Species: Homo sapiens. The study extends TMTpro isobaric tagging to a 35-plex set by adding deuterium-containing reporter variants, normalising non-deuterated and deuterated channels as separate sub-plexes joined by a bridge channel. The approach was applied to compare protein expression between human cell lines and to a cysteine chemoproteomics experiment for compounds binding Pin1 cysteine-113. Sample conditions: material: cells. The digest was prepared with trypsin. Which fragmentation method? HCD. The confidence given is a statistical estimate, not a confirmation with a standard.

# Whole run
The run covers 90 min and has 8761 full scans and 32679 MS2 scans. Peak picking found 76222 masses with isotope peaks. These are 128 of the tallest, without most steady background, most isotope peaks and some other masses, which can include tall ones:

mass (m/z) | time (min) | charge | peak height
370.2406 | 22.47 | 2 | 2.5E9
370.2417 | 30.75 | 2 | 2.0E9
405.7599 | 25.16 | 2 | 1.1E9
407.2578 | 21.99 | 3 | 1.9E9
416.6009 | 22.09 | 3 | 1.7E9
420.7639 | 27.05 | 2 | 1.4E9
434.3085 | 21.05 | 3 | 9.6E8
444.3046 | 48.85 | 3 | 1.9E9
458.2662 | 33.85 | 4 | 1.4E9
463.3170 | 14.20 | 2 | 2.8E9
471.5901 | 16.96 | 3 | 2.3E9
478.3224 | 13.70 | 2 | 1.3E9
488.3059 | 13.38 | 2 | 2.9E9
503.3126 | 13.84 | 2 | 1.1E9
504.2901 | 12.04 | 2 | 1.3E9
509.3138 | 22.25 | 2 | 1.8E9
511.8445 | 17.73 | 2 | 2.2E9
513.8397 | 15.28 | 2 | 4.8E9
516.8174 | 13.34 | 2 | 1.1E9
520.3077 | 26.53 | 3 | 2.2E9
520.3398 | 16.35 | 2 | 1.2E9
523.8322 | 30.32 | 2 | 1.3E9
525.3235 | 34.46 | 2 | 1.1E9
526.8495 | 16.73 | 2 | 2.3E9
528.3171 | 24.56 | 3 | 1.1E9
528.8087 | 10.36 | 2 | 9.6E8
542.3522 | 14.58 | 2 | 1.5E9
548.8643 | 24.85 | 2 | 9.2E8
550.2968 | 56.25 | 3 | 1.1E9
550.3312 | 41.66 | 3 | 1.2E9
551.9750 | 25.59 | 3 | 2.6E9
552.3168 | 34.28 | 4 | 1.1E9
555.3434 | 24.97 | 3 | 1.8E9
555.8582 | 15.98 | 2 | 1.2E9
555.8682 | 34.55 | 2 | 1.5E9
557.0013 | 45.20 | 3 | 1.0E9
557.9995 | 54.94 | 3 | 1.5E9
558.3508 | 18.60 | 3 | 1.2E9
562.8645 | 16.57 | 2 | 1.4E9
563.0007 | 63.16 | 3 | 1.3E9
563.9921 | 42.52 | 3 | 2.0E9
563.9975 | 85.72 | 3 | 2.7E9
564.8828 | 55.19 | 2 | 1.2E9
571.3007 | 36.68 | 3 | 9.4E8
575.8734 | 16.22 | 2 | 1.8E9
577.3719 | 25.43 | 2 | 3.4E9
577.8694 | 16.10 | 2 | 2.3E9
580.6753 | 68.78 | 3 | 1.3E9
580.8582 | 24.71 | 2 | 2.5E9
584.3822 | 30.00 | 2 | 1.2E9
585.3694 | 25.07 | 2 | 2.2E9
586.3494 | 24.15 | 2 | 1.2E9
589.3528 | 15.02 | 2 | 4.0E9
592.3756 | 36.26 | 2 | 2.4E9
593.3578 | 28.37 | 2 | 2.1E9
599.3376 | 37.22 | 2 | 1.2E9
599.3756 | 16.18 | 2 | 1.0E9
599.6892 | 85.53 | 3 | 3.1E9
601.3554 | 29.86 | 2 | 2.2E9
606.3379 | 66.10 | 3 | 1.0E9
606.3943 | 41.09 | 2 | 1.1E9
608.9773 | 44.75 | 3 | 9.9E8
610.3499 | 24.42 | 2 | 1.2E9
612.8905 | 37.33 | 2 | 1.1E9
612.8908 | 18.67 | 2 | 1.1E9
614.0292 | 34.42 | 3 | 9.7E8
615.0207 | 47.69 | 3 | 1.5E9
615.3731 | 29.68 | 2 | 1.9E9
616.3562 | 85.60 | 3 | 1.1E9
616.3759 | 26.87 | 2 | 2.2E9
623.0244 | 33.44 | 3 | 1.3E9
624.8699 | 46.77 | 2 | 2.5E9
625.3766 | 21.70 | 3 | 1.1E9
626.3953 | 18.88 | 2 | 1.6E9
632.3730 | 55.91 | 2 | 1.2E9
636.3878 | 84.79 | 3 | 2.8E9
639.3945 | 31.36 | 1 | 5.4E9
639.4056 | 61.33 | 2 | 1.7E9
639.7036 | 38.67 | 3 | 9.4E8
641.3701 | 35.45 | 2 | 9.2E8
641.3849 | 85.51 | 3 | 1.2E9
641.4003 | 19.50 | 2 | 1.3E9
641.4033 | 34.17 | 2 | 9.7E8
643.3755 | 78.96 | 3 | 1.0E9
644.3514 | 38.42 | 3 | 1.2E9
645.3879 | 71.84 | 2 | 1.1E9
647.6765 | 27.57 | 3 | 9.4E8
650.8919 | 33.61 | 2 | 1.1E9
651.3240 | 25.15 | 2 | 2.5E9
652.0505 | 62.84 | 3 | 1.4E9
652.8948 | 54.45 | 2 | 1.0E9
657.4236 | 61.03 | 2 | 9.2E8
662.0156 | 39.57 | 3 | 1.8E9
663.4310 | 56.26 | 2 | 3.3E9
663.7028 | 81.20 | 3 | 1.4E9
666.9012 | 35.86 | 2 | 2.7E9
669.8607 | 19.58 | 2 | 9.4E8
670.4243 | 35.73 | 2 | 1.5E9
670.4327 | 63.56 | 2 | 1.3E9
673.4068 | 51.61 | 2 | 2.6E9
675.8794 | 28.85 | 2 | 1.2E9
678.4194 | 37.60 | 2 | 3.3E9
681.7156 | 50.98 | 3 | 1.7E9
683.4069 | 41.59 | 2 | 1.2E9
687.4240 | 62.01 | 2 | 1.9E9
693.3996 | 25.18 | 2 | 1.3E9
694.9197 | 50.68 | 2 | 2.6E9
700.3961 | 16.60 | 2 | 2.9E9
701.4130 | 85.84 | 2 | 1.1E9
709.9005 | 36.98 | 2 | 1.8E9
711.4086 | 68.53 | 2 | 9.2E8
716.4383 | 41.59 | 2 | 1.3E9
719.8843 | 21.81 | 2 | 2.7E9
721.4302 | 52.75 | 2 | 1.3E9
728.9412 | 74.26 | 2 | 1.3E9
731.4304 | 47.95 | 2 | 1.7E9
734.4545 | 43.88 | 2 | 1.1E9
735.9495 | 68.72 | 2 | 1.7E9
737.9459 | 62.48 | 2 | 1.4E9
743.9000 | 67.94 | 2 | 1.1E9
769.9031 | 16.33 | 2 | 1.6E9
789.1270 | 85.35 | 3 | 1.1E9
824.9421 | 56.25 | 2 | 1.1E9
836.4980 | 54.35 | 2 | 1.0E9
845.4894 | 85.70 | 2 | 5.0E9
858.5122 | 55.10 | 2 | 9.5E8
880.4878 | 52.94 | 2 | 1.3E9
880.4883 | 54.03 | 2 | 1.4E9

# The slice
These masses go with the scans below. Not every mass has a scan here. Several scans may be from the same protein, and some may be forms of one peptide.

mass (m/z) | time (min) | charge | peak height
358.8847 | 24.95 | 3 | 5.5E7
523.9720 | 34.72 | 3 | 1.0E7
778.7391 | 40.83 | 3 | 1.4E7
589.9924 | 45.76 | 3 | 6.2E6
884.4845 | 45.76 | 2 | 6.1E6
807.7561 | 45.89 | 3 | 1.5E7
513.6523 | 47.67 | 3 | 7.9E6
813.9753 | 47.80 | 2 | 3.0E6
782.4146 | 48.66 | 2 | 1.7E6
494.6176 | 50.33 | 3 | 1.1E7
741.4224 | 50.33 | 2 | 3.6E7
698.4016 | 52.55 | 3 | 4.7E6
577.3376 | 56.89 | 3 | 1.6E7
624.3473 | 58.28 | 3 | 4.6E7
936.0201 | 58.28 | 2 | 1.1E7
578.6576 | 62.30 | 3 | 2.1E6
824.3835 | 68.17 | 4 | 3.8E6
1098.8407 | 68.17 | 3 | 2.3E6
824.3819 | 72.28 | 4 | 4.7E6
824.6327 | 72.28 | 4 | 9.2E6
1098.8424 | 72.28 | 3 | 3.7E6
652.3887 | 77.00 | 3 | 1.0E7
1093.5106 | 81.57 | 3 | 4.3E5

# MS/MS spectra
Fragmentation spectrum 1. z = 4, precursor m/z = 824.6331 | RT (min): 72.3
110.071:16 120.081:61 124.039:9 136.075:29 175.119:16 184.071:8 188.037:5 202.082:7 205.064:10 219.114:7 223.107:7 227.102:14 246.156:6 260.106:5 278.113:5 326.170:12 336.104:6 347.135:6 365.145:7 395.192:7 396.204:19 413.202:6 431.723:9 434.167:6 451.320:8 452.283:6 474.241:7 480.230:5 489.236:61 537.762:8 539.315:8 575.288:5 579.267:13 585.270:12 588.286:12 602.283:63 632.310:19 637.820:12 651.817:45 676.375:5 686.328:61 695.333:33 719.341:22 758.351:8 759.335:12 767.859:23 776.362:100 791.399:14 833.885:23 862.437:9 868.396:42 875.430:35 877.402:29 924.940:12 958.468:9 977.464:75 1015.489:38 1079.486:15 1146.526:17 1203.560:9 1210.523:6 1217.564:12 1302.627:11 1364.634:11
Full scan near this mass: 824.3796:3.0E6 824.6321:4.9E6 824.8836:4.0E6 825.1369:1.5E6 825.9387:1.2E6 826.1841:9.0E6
Putative IDs:
- (tmtpro)-FSHDADPEVSYNSIFAMGM(ox)VGSGTNNAR isolated at M+1 (confidence 0.95)
- (tmtpro)-FSHDADPEVSYNSIFAM(ox)GMVGSGTNNAR isolated at M+1 (confidence 0.05)
The fragments leave the site open.
From: 26S proteasome non-ATPase regulatory subunit 2 (PSMD2, Q13200)
Labelled peaks for the leading candidate: 110.071 imm(H), 120.081 imm(F), 136.075 imm(Y), 175.119 y1+, 184.071 internal-NS-H2O, 202.082 internal-NS, 205.064 internal-GM(ox), 219.114 internal-FA, 227.102 internal-PE, 246.156 y2+, 260.106 internal-AMG, 278.113 internal-YN, 326.170 internal-PEV, 336.104 internal-MGM(ox), 347.135 internal-SYN-H2O, 365.145 internal-SYN, 396.204 b4++, 413.202 internal-PEVS, 431.723 b5++, 452.283 b1+, 474.241 y4+, 480.230 b6-H2O++, 489.236 b6++, 537.762 b7++, 539.315 b2+, 575.288 y5+, 602.283 b8++, 632.310 y6+, 651.817 b9++, 676.375 b3+, 686.328 b10-H2O++, 695.333 b10++, 719.341 y7+, 758.351 y8-H2O+, 759.335 y8-NH3+, 767.859 b11-H2O++, 776.362 y8+, 791.399 b4+, 833.885 b12++, 862.437 b5+, 868.396 b13-H2O++, 875.430 y9+, 877.402 b13++, 924.940 b14-H2O++, 958.468 y10-CH4SO+, 977.464 b6+, 1015.489 y11-CH4SO+, 1079.486 y11+, 1146.526 y12-CH4SO+, 1203.560 b8+, 1210.523 y12+, 1217.564 y13-CH4SO+, 1302.627 b9+, 1364.634 y14-CH4SO+

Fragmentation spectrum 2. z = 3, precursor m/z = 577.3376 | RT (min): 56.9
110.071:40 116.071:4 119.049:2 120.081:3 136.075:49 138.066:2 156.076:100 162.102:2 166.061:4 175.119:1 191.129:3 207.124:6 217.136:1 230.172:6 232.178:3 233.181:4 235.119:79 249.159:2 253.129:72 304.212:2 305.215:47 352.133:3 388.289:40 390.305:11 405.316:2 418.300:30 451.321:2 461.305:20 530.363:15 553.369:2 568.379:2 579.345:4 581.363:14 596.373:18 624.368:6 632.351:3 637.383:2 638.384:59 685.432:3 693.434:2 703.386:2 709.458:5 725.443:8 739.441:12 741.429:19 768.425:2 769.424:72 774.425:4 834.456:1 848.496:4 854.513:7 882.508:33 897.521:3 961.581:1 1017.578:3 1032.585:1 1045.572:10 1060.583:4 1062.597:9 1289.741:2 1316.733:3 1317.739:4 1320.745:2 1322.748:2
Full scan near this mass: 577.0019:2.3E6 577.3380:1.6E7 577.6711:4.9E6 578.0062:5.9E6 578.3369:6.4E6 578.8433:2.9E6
Putative IDs:
- (tmtpro)-LYGMIYK(tmtpro)PH (confidence 0.85)
- (tmtpro)-LYGMLYK(tmtpro)PH (confidence 0.15)
Mass alone cannot separate the I and L versions.
From: Dipeptidyl peptidase 9 (DPP9, Q86TI2) (or a close relative)
Labelled peaks for the leading candidate: 110.071 imm(H), 136.075 imm(Y), 138.066 y1-H2O+, 156.076 y1+, 235.119 y2-H2O+, 253.129 y2+, 305.215 tag ion, 352.133 internal-YGM, 390.305 a1+, 418.300 b1+, 530.363 internal-K(tmtpro)P, 553.369 a2+, 568.379 internal-YK(tmtpro)-CO, 581.363 b2+, 596.373 internal-YK(tmtpro), 638.384 b3+, 685.432 y3+, 709.458 internal-IYK(tmtpro), 739.441 b7++, 741.429 a4+, 769.424 b4+, 848.496 y4+, 854.513 a5+, 882.508 b5+, 961.581 y5+, 1017.578 a6+, 1045.572 b6+

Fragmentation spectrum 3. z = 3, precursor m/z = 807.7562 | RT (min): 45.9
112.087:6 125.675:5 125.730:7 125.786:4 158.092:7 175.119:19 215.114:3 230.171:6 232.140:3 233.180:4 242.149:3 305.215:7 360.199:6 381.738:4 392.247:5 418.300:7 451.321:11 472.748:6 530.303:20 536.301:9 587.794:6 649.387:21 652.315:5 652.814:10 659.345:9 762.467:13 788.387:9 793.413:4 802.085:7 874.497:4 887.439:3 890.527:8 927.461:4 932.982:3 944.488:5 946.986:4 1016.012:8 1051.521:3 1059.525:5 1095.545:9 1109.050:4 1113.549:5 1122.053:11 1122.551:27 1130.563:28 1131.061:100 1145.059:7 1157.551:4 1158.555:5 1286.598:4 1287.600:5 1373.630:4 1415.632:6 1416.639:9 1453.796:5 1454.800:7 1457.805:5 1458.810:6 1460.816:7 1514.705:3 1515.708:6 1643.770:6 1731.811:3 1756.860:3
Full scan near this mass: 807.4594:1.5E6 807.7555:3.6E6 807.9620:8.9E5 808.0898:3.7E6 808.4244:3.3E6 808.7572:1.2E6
Putative IDs:
- (tmtpro)-SGSLLQVEETEREEGLGAGR (confidence 0.99)
From: Protein phosphatase Slingshot homolog 1 (SSH1, Q8WYL5)
Labelled peaks: 112.087 imm(R-NH3), 158.092 y1-NH3+, 175.119 y1+, 215.114 y2-NH3+, 232.140 y2+, 242.149 internal-LGA, 305.215 tag ion, 360.199 y4+, 392.247 b1+, 472.748 y9++, 530.303 y6+, 536.301 b3+, 587.794 y11++, 649.387 b4+, 652.315 y12++, 659.345 y7+, 762.467 b5+, 788.387 y8+, 802.085 parent-NH3+++, 890.527 b6+, 927.461 y9-NH3+, 944.488 y9+, 1051.521 b17-NH3++, 1157.551 y11-NH3+, 1158.555 y11-NH3+ M+1, 1286.598 y12-NH3+, 1287.600 y12-NH3+ M+1, 1415.632 y13-NH3+, 1416.639 y13-NH3+ M+1, 1514.705 y14-NH3+

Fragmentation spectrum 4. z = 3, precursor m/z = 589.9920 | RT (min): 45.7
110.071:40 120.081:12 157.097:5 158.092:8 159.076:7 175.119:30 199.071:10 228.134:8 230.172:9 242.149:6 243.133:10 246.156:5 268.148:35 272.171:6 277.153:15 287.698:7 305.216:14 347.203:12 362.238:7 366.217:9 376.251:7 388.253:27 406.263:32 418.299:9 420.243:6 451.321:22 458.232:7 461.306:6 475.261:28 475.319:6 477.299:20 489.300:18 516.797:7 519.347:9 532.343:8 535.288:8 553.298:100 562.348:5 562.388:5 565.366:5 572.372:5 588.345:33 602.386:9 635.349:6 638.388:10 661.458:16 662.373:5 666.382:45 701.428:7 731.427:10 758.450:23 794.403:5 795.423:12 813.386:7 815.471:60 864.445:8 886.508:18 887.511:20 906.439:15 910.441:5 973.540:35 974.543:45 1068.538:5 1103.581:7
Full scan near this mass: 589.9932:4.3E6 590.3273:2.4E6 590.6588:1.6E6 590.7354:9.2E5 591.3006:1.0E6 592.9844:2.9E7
Putative IDs:
- (tmtpro)-TM(ox)LESAGGLIQTAR (confidence 0.99)
From: Talin-1 (TLN1, Q9Y490)
Labelled peaks: 158.092 y1-NH3+, 159.076 internal-SA, 175.119 y1+, 228.134 internal-GGL, 242.149 internal-IQ, 243.133 internal-LE, 246.156 y2+, 305.216 tag ion, 347.203 y3+, 406.263 b1+, 458.232 y4-NH3+, 475.261 y4+, 489.300 b2-CH4SO+, 535.288 b2-H2O+, 553.298 b2+, 588.345 y5+, 602.386 b3-CH4SO+, 638.388 a3+, 666.382 b3+, 701.428 y6+, 731.427 b4-CH4SO+, 758.450 y7+, 795.423 b4+, 815.471 y8+, 864.445 b5-H2O+, 886.508 y9+, 973.540 y10+

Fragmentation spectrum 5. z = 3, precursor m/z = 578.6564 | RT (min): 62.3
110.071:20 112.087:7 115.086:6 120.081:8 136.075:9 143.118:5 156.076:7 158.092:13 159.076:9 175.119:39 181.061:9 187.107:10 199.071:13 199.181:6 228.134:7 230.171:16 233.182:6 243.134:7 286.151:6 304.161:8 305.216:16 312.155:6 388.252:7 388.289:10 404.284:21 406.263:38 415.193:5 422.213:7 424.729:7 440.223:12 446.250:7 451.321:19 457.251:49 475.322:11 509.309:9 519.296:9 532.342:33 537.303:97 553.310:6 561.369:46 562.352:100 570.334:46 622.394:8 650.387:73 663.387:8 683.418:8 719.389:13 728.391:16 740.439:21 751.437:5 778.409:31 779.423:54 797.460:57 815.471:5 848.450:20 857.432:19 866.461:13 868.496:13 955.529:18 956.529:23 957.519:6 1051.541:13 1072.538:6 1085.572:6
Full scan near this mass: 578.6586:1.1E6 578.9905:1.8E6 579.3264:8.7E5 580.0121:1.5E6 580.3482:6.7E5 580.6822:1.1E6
Putative IDs:
- (tmtpro)-TMLESAGGLIQT(-h2o)AR (confidence 0.85)
From: Talin-1 (TLN1, Q9Y490)
Labelled peaks: 112.087 imm(R-NH3), 158.092 y1-NH3+, 159.076 internal-SA, 175.119 y1+, 228.134 internal-GGL, 243.134 internal-LE, 305.216 tag ion, 406.263 b1+, 440.223 y4-NH3+, 457.251 y4+, 509.309 a2+, 519.296 b2-H2O+, 537.303 b2+, 553.310 y5-NH3+, 570.334 y5+, 622.394 a3+, 650.387 b3+, 683.418 y6+, 740.439 y7+, 751.437 a4+, 779.423 b4+, 797.460 y8+, 848.450 b5-H2O+, 866.461 b5+, 868.496 y9+, 955.529 y10+, 1051.541 b8+

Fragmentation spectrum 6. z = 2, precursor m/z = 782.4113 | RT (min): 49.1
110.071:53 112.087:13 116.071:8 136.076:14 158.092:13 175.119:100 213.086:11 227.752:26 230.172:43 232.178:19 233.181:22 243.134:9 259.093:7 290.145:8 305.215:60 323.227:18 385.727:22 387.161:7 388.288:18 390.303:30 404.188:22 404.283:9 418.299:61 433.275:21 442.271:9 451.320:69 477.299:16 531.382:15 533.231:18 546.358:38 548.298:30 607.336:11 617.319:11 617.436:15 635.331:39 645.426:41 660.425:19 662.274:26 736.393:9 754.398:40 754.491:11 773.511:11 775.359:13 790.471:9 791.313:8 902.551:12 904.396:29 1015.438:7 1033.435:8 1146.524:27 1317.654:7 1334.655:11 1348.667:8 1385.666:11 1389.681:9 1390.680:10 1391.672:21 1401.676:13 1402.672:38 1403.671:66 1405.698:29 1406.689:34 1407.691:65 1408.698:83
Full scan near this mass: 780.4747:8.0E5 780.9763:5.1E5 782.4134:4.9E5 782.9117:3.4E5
Putative IDs:
- (tmtpro)-ILELEEENDR (confidence 0.99)
From: Golgin subfamily B member 1 (GOLGB1, Q14789)
Labelled peaks: 112.087 imm(R-NH3), 158.092 y1-NH3+, 175.119 y1+, 290.145 y2+, 305.215 tag ion, 387.161 y3-NH3+, 390.303 a1+, 404.188 y3+, 418.299 b1+, 531.382 b2+, 533.231 y4+, 660.425 b3+, 662.274 y5+, 773.511 b4+, 791.313 y6+, 902.551 b5+, 904.396 y7+, 1015.438 y8-H2O+, 1033.435 y8+, 1146.524 y9+

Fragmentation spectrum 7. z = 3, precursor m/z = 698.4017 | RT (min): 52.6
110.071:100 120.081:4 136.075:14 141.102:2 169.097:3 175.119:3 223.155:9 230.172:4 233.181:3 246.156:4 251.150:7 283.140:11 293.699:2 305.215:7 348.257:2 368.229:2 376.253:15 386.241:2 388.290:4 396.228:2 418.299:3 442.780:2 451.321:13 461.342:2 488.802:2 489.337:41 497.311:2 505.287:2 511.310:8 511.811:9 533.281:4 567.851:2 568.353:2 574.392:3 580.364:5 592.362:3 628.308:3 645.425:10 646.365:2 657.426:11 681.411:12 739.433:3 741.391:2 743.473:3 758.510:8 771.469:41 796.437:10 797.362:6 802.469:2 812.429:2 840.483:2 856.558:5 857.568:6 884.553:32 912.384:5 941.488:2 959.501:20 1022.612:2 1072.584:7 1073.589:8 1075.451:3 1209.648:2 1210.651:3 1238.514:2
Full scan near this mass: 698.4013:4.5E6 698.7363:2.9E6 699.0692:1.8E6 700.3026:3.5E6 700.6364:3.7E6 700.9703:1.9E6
Putative IDs:
- (tmtpro)-AIPANIHIYDTEK(tmtpro) (confidence 0.99)
From: Glycylpeptide N-tetradecanoyltransferase 1 (NMT1, P30419)
Labelled peaks: 110.071 imm(H), 136.075 imm(Y), 141.102 internal-PA-CO, 169.097 internal-PA, 223.155 internal-IH-CO, 251.150 internal-IH, 283.140 internal-PAN, 305.215 tag ion, 348.257 a1+, 376.253 b1+, 396.228 internal-IPAN, 451.321 y1+, 461.342 a2+, 489.337 b2+, 511.310 b7++, 511.811 b7++ M+1, 533.281 internal-PANIH, 567.851 b8++, 568.353 b8++ M+1, 580.364 y2+, 646.365 internal-PANIHI, 657.426 b4+, 681.411 y3+, 743.473 a5+, 771.469 b5+, 796.437 y4+, 856.558 a6+, 884.553 b6+, 941.488 y5-H2O+, 959.501 y5+, 1072.584 y6+, 1073.589 y6+ M+1, 1209.648 y7+, 1210.651 y7+ M+1

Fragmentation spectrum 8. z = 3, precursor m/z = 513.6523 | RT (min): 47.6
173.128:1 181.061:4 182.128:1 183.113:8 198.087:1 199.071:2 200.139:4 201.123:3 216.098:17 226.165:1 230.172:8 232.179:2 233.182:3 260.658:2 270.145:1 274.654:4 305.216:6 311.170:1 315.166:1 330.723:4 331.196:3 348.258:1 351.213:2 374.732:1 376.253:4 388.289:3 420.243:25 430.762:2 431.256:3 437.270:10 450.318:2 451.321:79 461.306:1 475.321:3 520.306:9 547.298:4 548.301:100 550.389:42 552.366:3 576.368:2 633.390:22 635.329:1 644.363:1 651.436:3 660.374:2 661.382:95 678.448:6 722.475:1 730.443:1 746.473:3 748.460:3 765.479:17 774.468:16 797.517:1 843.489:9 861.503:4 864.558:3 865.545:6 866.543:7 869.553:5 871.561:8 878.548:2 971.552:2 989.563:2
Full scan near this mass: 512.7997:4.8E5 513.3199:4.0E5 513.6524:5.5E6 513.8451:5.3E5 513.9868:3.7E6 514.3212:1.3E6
Putative IDs:
- (tmtpro)-DQLLSQVK(tmtpro) (confidence 0.99)
From: Golgin subfamily B member 1 (GOLGB1, Q14789)
Labelled peaks: 173.128 internal-LS-CO, 183.113 internal-LS-H2O, 198.087 internal-SQ-H2O, 201.123 internal-LS, 216.098 internal-SQ, 226.165 y1++, 305.216 tag ion, 315.166 internal-SQV, 374.732 y4-NH3++, 420.243 b1+, 451.321 y1+, 520.306 a2+, 548.301 b2+, 550.389 y2+, 633.390 a3+, 644.363 b3-NH3+, 661.382 b3+, 678.448 y3+, 746.473 a4+, 748.460 y4-NH3+, 765.479 y4+, 774.468 b4+, 843.489 b5-H2O+, 861.503 b5+, 971.552 b6-H2O+, 989.563 b6+

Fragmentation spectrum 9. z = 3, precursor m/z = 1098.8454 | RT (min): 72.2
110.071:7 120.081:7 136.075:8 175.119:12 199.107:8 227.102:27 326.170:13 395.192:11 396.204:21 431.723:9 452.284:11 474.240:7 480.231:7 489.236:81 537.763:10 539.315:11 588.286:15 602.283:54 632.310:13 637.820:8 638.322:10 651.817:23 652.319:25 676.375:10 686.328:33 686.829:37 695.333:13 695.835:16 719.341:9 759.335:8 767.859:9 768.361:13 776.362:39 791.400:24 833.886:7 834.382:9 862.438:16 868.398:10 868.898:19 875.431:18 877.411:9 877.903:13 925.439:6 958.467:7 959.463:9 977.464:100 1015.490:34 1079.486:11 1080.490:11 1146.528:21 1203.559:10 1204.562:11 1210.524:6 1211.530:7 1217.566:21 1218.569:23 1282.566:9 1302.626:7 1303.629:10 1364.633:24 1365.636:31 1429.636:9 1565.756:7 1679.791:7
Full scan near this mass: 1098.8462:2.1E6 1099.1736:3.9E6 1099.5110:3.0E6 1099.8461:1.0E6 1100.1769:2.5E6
Putative IDs:
- (tmtpro)-FSHDADPEVSYNSIFAMGM(ox)VGSGTNNAR (confidence 0.85)
- (tmtpro)-FSHDADPEVSYNSIFAM(ox)GMVGSGTNNAR (confidence 0.10)
The fragments leave the site open.
From: 26S proteasome non-ATPase regulatory subunit 2 (PSMD2, Q13200)
Labelled peaks for the leading candidate: 110.071 imm(H), 120.081 imm(F), 136.075 imm(Y), 175.119 y1+, 199.107 internal-PE-CO, 227.102 internal-PE, 326.170 internal-PEV, 396.204 b4++, 431.723 b5++, 452.284 b1+, 474.240 y4+, 480.231 b6-H2O++, 489.236 b6++, 537.763 b7++, 539.315 b2+, 602.283 b8++, 632.310 y6+, 651.817 b9++, 652.319 b9++ M+1, 676.375 b3+, 686.328 b10-H2O++, 686.829 b10-H2O++ M+1, 695.333 b10++, 695.835 b10++ M+1, 719.341 y7+, 759.335 y8-NH3+, 767.859 b11-H2O++, 768.361 b11-H2O++ M+1, 776.362 y8+, 791.400 b4+, 833.886 b12++, 834.382 b12++ M+1, 862.438 b5+, 868.398 b13-H2O++, 868.898 b13-H2O++ M+1, 875.431 y9+, 925.439 b14-NH3++, 958.467 y10-CH4SO+, 977.464 b6+, 1015.490 y11-CH4SO+, 1079.486 y11+, 1080.490 y11+ M+1, 1146.528 y12-CH4SO+, 1203.559 b8+, 1204.562 b8+ M+1, 1210.524 y12+, 1211.530 y12+ M+1, 1217.566 y13-CH4SO+, 1218.569 y13-CH4SO+ M+1, 1302.626 b9+, 1303.629 b9+ M+1, 1364.633 y14-CH4SO+, 1365.636 y14-CH4SO+ M+1

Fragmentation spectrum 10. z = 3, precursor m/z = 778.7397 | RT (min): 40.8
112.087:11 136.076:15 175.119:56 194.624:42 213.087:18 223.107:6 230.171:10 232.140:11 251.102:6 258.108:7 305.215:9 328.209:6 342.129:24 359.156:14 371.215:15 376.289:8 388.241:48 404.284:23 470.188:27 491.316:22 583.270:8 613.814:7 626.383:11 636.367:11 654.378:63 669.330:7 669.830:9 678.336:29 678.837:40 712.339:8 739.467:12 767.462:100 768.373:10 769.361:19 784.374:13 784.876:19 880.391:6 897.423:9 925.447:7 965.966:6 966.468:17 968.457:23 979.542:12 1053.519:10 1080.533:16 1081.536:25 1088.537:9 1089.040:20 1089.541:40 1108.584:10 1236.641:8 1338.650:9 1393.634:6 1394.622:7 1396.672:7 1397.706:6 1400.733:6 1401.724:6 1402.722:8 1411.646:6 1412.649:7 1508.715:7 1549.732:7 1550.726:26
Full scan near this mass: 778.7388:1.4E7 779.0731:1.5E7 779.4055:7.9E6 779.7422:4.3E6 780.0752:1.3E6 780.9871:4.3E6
Putative IDs:
- (tmtpro)-VSYIPDEQIAQGPEN(deam)GRR (confidence 0.99)
From: Insulin-like growth factor 2 mRNA-binding protein 1 (IGF2BP1, Q9NZI8)
Labelled peaks: 112.087 imm(R-NH3), 136.076 imm(Y), 175.119 y1+, 194.624 y3++, 213.087 internal-PD, 223.107 internal-SY-CO, 251.102 internal-SY, 258.108 internal-EQ, 305.215 tag ion, 342.129 internal-PDE, 371.215 y3-NH3+, 376.289 a1+, 388.241 y3+, 404.284 b1+, 470.188 internal-PDEQ, 491.316 b2+, 583.270 internal-PDEQI, 613.814 y11++, 626.383 a3+, 636.367 b3-H2O+, 654.378 b3+, 669.330 y12-H2O++, 669.830 y12-H2O++ M+1, 678.336 y12++, 678.837 y12++ M+1, 712.339 y6-NH3+, 739.467 a4+, 767.462 b4+, 768.373 y7-H2O+, 769.361 y7-NH3+, 784.374 y14++, 784.876 y14++ M+1, 897.423 y8-NH3+, 965.966 y17++, 968.457 y9-NH3+, 979.542 b6+, 1081.536 y10-NH3+, 1108.584 b7+, 1236.641 b8+, 1338.650 y12-NH3+, 1549.732 y14-H2O+, 1550.726 y14-NH3+

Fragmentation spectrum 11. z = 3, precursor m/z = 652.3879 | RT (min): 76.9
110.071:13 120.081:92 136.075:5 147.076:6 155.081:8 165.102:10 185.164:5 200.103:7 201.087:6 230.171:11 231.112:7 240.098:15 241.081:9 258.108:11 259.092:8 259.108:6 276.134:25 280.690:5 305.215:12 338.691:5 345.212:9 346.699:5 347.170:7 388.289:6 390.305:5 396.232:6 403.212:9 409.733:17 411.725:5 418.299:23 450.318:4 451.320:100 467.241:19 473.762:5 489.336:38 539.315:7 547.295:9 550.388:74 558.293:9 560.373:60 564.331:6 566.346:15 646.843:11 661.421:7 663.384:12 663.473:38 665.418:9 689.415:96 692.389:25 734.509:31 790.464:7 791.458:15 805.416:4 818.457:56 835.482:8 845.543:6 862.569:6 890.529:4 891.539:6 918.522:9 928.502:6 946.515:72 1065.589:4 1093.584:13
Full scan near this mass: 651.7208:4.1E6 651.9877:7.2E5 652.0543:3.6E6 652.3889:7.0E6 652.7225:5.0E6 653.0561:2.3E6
Putative IDs:
- (tmtpro)-LAAEEQFQALVK(tmtpro) (confidence 0.99)
From: Golgin subfamily B member 1 (GOLGB1, Q14789)
Labelled peaks: 120.081 imm(F), 200.103 internal-QA, 201.087 internal-AE, 240.098 internal-EQ-H2O, 241.081 internal-EE-H2O, 258.108 internal-EQ, 259.092 internal-EE, 276.134 internal-QF, 305.215 tag ion, 347.170 internal-FQA, 390.305 a1+, 418.299 b1+, 451.320 y1+, 489.336 b2+, 550.388 y2+, 560.373 b3+, 661.421 a4+, 663.473 y3+, 689.415 b4+, 734.509 y4+, 790.464 a5+, 818.457 b5+, 845.543 y5-NH3+, 862.569 y5+, 918.522 a6+, 928.502 b6-H2O+, 946.515 b6+, 1065.589 a7+, 1093.584 b7+

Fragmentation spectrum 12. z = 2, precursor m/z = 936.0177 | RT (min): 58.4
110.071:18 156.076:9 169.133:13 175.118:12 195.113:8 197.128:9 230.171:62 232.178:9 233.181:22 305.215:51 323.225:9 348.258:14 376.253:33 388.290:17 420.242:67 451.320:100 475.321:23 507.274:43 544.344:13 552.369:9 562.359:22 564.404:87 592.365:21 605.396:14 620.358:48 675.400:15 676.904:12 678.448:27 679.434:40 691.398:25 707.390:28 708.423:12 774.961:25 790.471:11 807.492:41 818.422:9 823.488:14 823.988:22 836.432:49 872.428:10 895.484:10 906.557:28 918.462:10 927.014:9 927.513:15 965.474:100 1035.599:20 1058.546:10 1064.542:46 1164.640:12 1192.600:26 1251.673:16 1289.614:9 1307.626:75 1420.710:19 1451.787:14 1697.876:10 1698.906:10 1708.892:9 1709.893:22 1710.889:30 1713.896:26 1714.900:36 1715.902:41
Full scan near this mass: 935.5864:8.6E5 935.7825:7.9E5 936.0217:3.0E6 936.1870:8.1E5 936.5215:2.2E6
Putative IDs:
- (tmtpro)-DSLSEEVQDLK(tmtpro) (confidence 0.99)
From: Golgin subfamily B member 1 (GOLGB1, Q14789)
Labelled peaks: 305.215 tag ion, 420.242 b1+, 451.320 y1+, 507.274 b2+, 564.404 y2+, 592.365 a3+, 620.358 b3+, 679.434 y3+, 707.390 b4+, 807.492 y4+, 818.422 b5-H2O+, 836.432 b5+, 906.557 y5+, 927.014 parent-H2O++, 927.513 parent-H2O++ M+1, 965.474 b6+, 1035.599 y6+, 1064.542 b7+, 1164.640 y7+, 1192.600 b8+, 1251.673 y8+, 1289.614 b9-H2O+, 1307.626 b9+, 1420.710 b10+, 1451.787 y10+

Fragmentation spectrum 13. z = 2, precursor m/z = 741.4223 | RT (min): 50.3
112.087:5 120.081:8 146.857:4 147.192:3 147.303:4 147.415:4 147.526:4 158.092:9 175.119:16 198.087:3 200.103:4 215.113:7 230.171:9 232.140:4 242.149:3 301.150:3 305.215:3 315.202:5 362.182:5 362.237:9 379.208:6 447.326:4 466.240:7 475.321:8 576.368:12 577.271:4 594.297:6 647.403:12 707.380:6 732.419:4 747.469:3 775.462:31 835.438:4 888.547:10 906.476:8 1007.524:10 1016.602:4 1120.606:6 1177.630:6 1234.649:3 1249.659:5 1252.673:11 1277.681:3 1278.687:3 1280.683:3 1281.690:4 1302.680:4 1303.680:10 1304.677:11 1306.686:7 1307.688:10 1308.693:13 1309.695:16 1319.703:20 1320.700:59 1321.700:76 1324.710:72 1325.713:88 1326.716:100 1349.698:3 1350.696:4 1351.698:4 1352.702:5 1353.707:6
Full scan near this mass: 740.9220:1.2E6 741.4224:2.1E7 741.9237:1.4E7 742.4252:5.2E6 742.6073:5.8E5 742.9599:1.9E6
Putative IDs:
- (tmtpro)-GLTAQIQSFGR (confidence 0.99)
From: Golgin subfamily B member 1 (GOLGB1, Q14789)
Labelled peaks: 112.087 imm(R-NH3), 120.081 imm(F), 158.092 y1-NH3+, 175.119 y1+, 215.113 y2-NH3+, 232.140 y2+, 301.150 internal-TAQ, 305.215 tag ion, 362.182 y3-NH3+, 362.237 b1+, 379.208 y3+, 447.326 a2+, 466.240 y4+, 475.321 b2+, 576.368 b3+, 577.271 y5-NH3+, 594.297 y5+, 647.403 b4+, 707.380 y6+, 732.419 parent-H2O++, 747.469 a5+, 775.462 b5+, 835.438 y7+, 888.547 b6+, 906.476 y8+, 1007.524 y9+, 1016.602 b7+, 1120.606 y10+

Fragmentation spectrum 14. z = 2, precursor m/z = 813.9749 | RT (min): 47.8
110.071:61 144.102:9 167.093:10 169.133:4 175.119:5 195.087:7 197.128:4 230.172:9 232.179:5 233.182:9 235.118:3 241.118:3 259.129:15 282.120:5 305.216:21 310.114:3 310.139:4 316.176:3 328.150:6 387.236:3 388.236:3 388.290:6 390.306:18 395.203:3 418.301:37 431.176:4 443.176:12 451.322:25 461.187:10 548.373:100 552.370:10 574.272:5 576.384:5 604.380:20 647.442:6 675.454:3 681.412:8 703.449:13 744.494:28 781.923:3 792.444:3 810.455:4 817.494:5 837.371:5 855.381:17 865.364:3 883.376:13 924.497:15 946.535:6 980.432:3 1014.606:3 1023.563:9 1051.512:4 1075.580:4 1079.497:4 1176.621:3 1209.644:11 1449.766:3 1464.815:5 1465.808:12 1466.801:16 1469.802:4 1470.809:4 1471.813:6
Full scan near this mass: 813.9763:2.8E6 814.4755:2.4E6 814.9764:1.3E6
Putative IDs:
- (tmtpro)-IWVNEETK(tmtpro) (confidence 0.99)
From: Dipeptidyl peptidase 9 (DPP9, Q86TI2)
Labelled peaks: 305.216 tag ion, 390.306 a1+, 418.301 b1+, 451.322 y1+, 552.370 y2+, 576.384 a2+, 604.380 b2+, 675.454 a3+, 681.412 y3+, 703.449 b3+, 792.444 y4-H2O+, 810.455 y4+, 817.494 b4+, 924.497 y5+, 946.535 b5+, 1023.563 y6+, 1075.580 b6+, 1176.621 b7+, 1209.644 y7+

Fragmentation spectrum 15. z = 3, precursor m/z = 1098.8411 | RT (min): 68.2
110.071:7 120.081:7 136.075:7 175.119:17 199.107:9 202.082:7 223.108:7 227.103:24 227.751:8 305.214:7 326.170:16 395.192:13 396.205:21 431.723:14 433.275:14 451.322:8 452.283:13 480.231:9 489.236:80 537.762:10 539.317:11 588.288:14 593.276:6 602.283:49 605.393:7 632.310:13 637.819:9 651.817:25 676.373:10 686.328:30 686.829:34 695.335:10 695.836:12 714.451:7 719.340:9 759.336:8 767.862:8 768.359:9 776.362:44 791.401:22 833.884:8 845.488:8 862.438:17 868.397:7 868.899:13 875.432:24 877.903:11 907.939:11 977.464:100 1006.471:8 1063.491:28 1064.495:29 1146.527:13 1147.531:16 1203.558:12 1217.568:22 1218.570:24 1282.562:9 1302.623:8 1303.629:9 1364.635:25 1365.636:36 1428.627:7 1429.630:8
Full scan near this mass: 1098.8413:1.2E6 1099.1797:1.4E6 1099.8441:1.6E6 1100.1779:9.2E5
Same precursor as scan 9, but 4 min earlier. A modification may sit on another residue here, which would move the fragments between the two sites. Recurring here: scan 9's b9++, b10++, b12++, y1+, y6+, y7+, y8+ and y9+.
Putative IDs:
- (tmtpro)-FSHDADPEVSYNSIFAM(ox)GMVGSGTNNAR (confidence 0.99)
From: 26S proteasome non-ATPase regulatory subunit 2 (PSMD2, Q13200)
Labelled peaks: 110.071 imm(H), 120.081 imm(F), 136.075 imm(Y), 175.119 y1+, 199.107 internal-PE-CO, 202.082 internal-NS, 227.103 internal-PE, 305.214 tag ion, 326.170 internal-PEV, 396.205 b4++, 431.723 b5++, 452.283 b1+, 480.231 b6-H2O++, 489.236 b6++, 537.762 b7++, 539.317 b2+, 593.276 b8-H2O++, 602.283 b8++, 632.310 y6+, 651.817 b9++, 676.373 b3+, 686.328 b10-H2O++, 686.829 b10-H2O++ M+1, 695.335 b10++, 695.836 b10++ M+1, 719.340 y7+, 759.336 y8-NH3+, 767.862 b11-H2O++, 768.359 b11-H2O++ M+1, 776.362 y8+, 791.401 b4+, 833.884 b12++, 862.438 b5+, 868.397 b13-H2O++, 868.899 b13-H2O++ M+1, 875.432 y9+, 977.464 b6+, 1006.471 y10+, 1063.491 y11+, 1064.495 y11+ M+1, 1146.527 y12-CH4SO+, 1147.531 y12-CH4SO+ M+1, 1203.558 b8+, 1217.568 y13-CH4SO+, 1218.570 y13-CH4SO+ M+1, 1302.623 b9+, 1303.629 b9+ M+1, 1364.635 y14-CH4SO+, 1365.636 y14-CH4SO+ M+1, 1428.627 y14+, 1429.630 y14+ M+1

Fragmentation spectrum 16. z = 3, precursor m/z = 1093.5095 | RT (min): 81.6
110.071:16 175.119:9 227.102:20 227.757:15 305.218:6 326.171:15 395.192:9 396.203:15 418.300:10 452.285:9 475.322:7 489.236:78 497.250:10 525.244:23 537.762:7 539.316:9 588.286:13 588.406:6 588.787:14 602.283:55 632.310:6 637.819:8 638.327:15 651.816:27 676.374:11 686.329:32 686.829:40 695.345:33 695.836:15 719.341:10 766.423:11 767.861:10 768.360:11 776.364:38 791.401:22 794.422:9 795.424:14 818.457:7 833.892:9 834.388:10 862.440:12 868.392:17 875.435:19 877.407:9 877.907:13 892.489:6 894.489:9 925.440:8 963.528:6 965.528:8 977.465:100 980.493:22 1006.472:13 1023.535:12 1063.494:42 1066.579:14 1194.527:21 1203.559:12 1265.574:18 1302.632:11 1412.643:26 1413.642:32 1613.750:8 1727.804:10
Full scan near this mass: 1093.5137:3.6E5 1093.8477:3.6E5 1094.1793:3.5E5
Compared with scan 15, the neutral mass is about 15.99 Da lighter. Recurring here: that scan's b12++, y1+, y6+, y7+, y8+, y9+, y10+ and y11+. Moved by the same mass: that scan's y14+ to 1412.643.
Putative IDs:
- (tmtpro)-FSHDADPEVSYNSIFAMGMVGSGTNNAR (confidence 0.99)
From: 26S proteasome non-ATPase regulatory subunit 2 (PSMD2, Q13200)
Labelled peaks: 110.071 imm(H), 175.119 y1+, 227.102 internal-PE, 326.171 internal-PEV, 396.203 b4++, 452.285 b1+, 489.236 b6++, 537.762 b7++, 539.316 b2+, 602.283 b8++, 632.310 y6+, 651.816 b9++, 676.374 b3+, 686.329 b10-H2O++, 686.829 b10-H2O++ M+1, 719.341 y7+, 767.861 b11-H2O++, 768.360 b11-H2O++ M+1, 776.364 y8+, 791.401 b4+, 833.892 b12++, 834.388 b12++ M+1, 862.440 b5+, 868.392 b13-H2O++, 875.435 y9+, 877.407 b13++, 877.907 b13++ M+1, 925.440 b14-NH3++, 977.465 b6+, 1006.472 y10+, 1063.494 y11+, 1194.527 y12+, 1203.559 b8+, 1265.574 y13+, 1302.632 b9+, 1412.643 y14+, 1413.642 y14+ M+1

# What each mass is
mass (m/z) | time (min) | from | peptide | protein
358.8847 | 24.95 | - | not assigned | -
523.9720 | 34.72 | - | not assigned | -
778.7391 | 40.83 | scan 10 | (tmtpro)-VSYIPDEQIAQGPEN(deam)GRR | IGF2BP1
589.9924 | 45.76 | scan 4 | (tmtpro)-TM(ox)LESAGGLIQTAR | TLN1
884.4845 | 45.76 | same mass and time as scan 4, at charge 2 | (tmtpro)-TM(ox)LESAGGLIQTAR | TLN1
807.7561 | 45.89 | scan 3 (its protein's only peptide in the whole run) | (tmtpro)-SGSLLQVEETEREEGLGAGR | SSH1 (rests on one peptide)
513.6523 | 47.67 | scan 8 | (tmtpro)-DQLLSQVK(tmtpro) | GOLGB1
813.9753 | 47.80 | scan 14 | (tmtpro)-IWVNEETK(tmtpro) | DPP9
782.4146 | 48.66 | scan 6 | (tmtpro)-ILELEEENDR | GOLGB1
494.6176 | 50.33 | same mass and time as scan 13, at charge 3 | (tmtpro)-GLTAQIQSFGR | GOLGB1
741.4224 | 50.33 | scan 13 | (tmtpro)-GLTAQIQSFGR | GOLGB1
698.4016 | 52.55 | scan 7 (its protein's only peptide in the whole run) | (tmtpro)-AIPANIHIYDTEK(tmtpro) | NMT1 (rests on one peptide)
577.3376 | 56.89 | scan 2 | (tmtpro)-LYGMIYK(tmtpro)PH | DPP9 (or a close relative)
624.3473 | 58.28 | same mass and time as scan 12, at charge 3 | (tmtpro)-DSLSEEVQDLK(tmtpro) | GOLGB1
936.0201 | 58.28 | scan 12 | (tmtpro)-DSLSEEVQDLK(tmtpro) | GOLGB1
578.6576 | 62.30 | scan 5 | (tmtpro)-TMLESAGGLIQT(-h2o)AR | TLN1
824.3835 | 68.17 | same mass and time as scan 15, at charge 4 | (tmtpro)-FSHDADPEVSYNSIFAM(ox)GMVGSGTNNAR | PSMD2
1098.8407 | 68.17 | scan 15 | (tmtpro)-FSHDADPEVSYNSIFAM(ox)GMVGSGTNNAR | PSMD2
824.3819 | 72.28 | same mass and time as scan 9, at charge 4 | (tmtpro)-FSHDADPEVSYNSIFAMGM(ox)VGSGTNNAR (site uncertain) | PSMD2
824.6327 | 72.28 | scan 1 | (tmtpro)-FSHDADPEVSYNSIFAMGM(ox)VGSGTNNAR isolated at M+1 (site uncertain) | PSMD2
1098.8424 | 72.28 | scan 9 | (tmtpro)-FSHDADPEVSYNSIFAMGM(ox)VGSGTNNAR (site uncertain) | PSMD2
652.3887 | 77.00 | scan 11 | (tmtpro)-LAAEEQFQALVK(tmtpro) | GOLGB1
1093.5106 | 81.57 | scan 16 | (tmtpro)-FSHDADPEVSYNSIFAMGMVGSGTNNAR | PSMD2

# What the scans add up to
- Scans 2 and 14: 2 peptides of Dipeptidyl peptidase 9 (DPP9, Q86TI2). These scans cover residues 504-511 and 621-629 of its 863 residues. 1 of the peptides could also come from a close relative.
- Scans 6, 8, 11, 12 and 13: 5 peptides of Golgin subfamily B member 1 (GOLGB1, Q14789). These scans cover residues 747-754, 1084-1095, 1689-1698, 1750-1760 and 2728-2738 of its 3259 residues.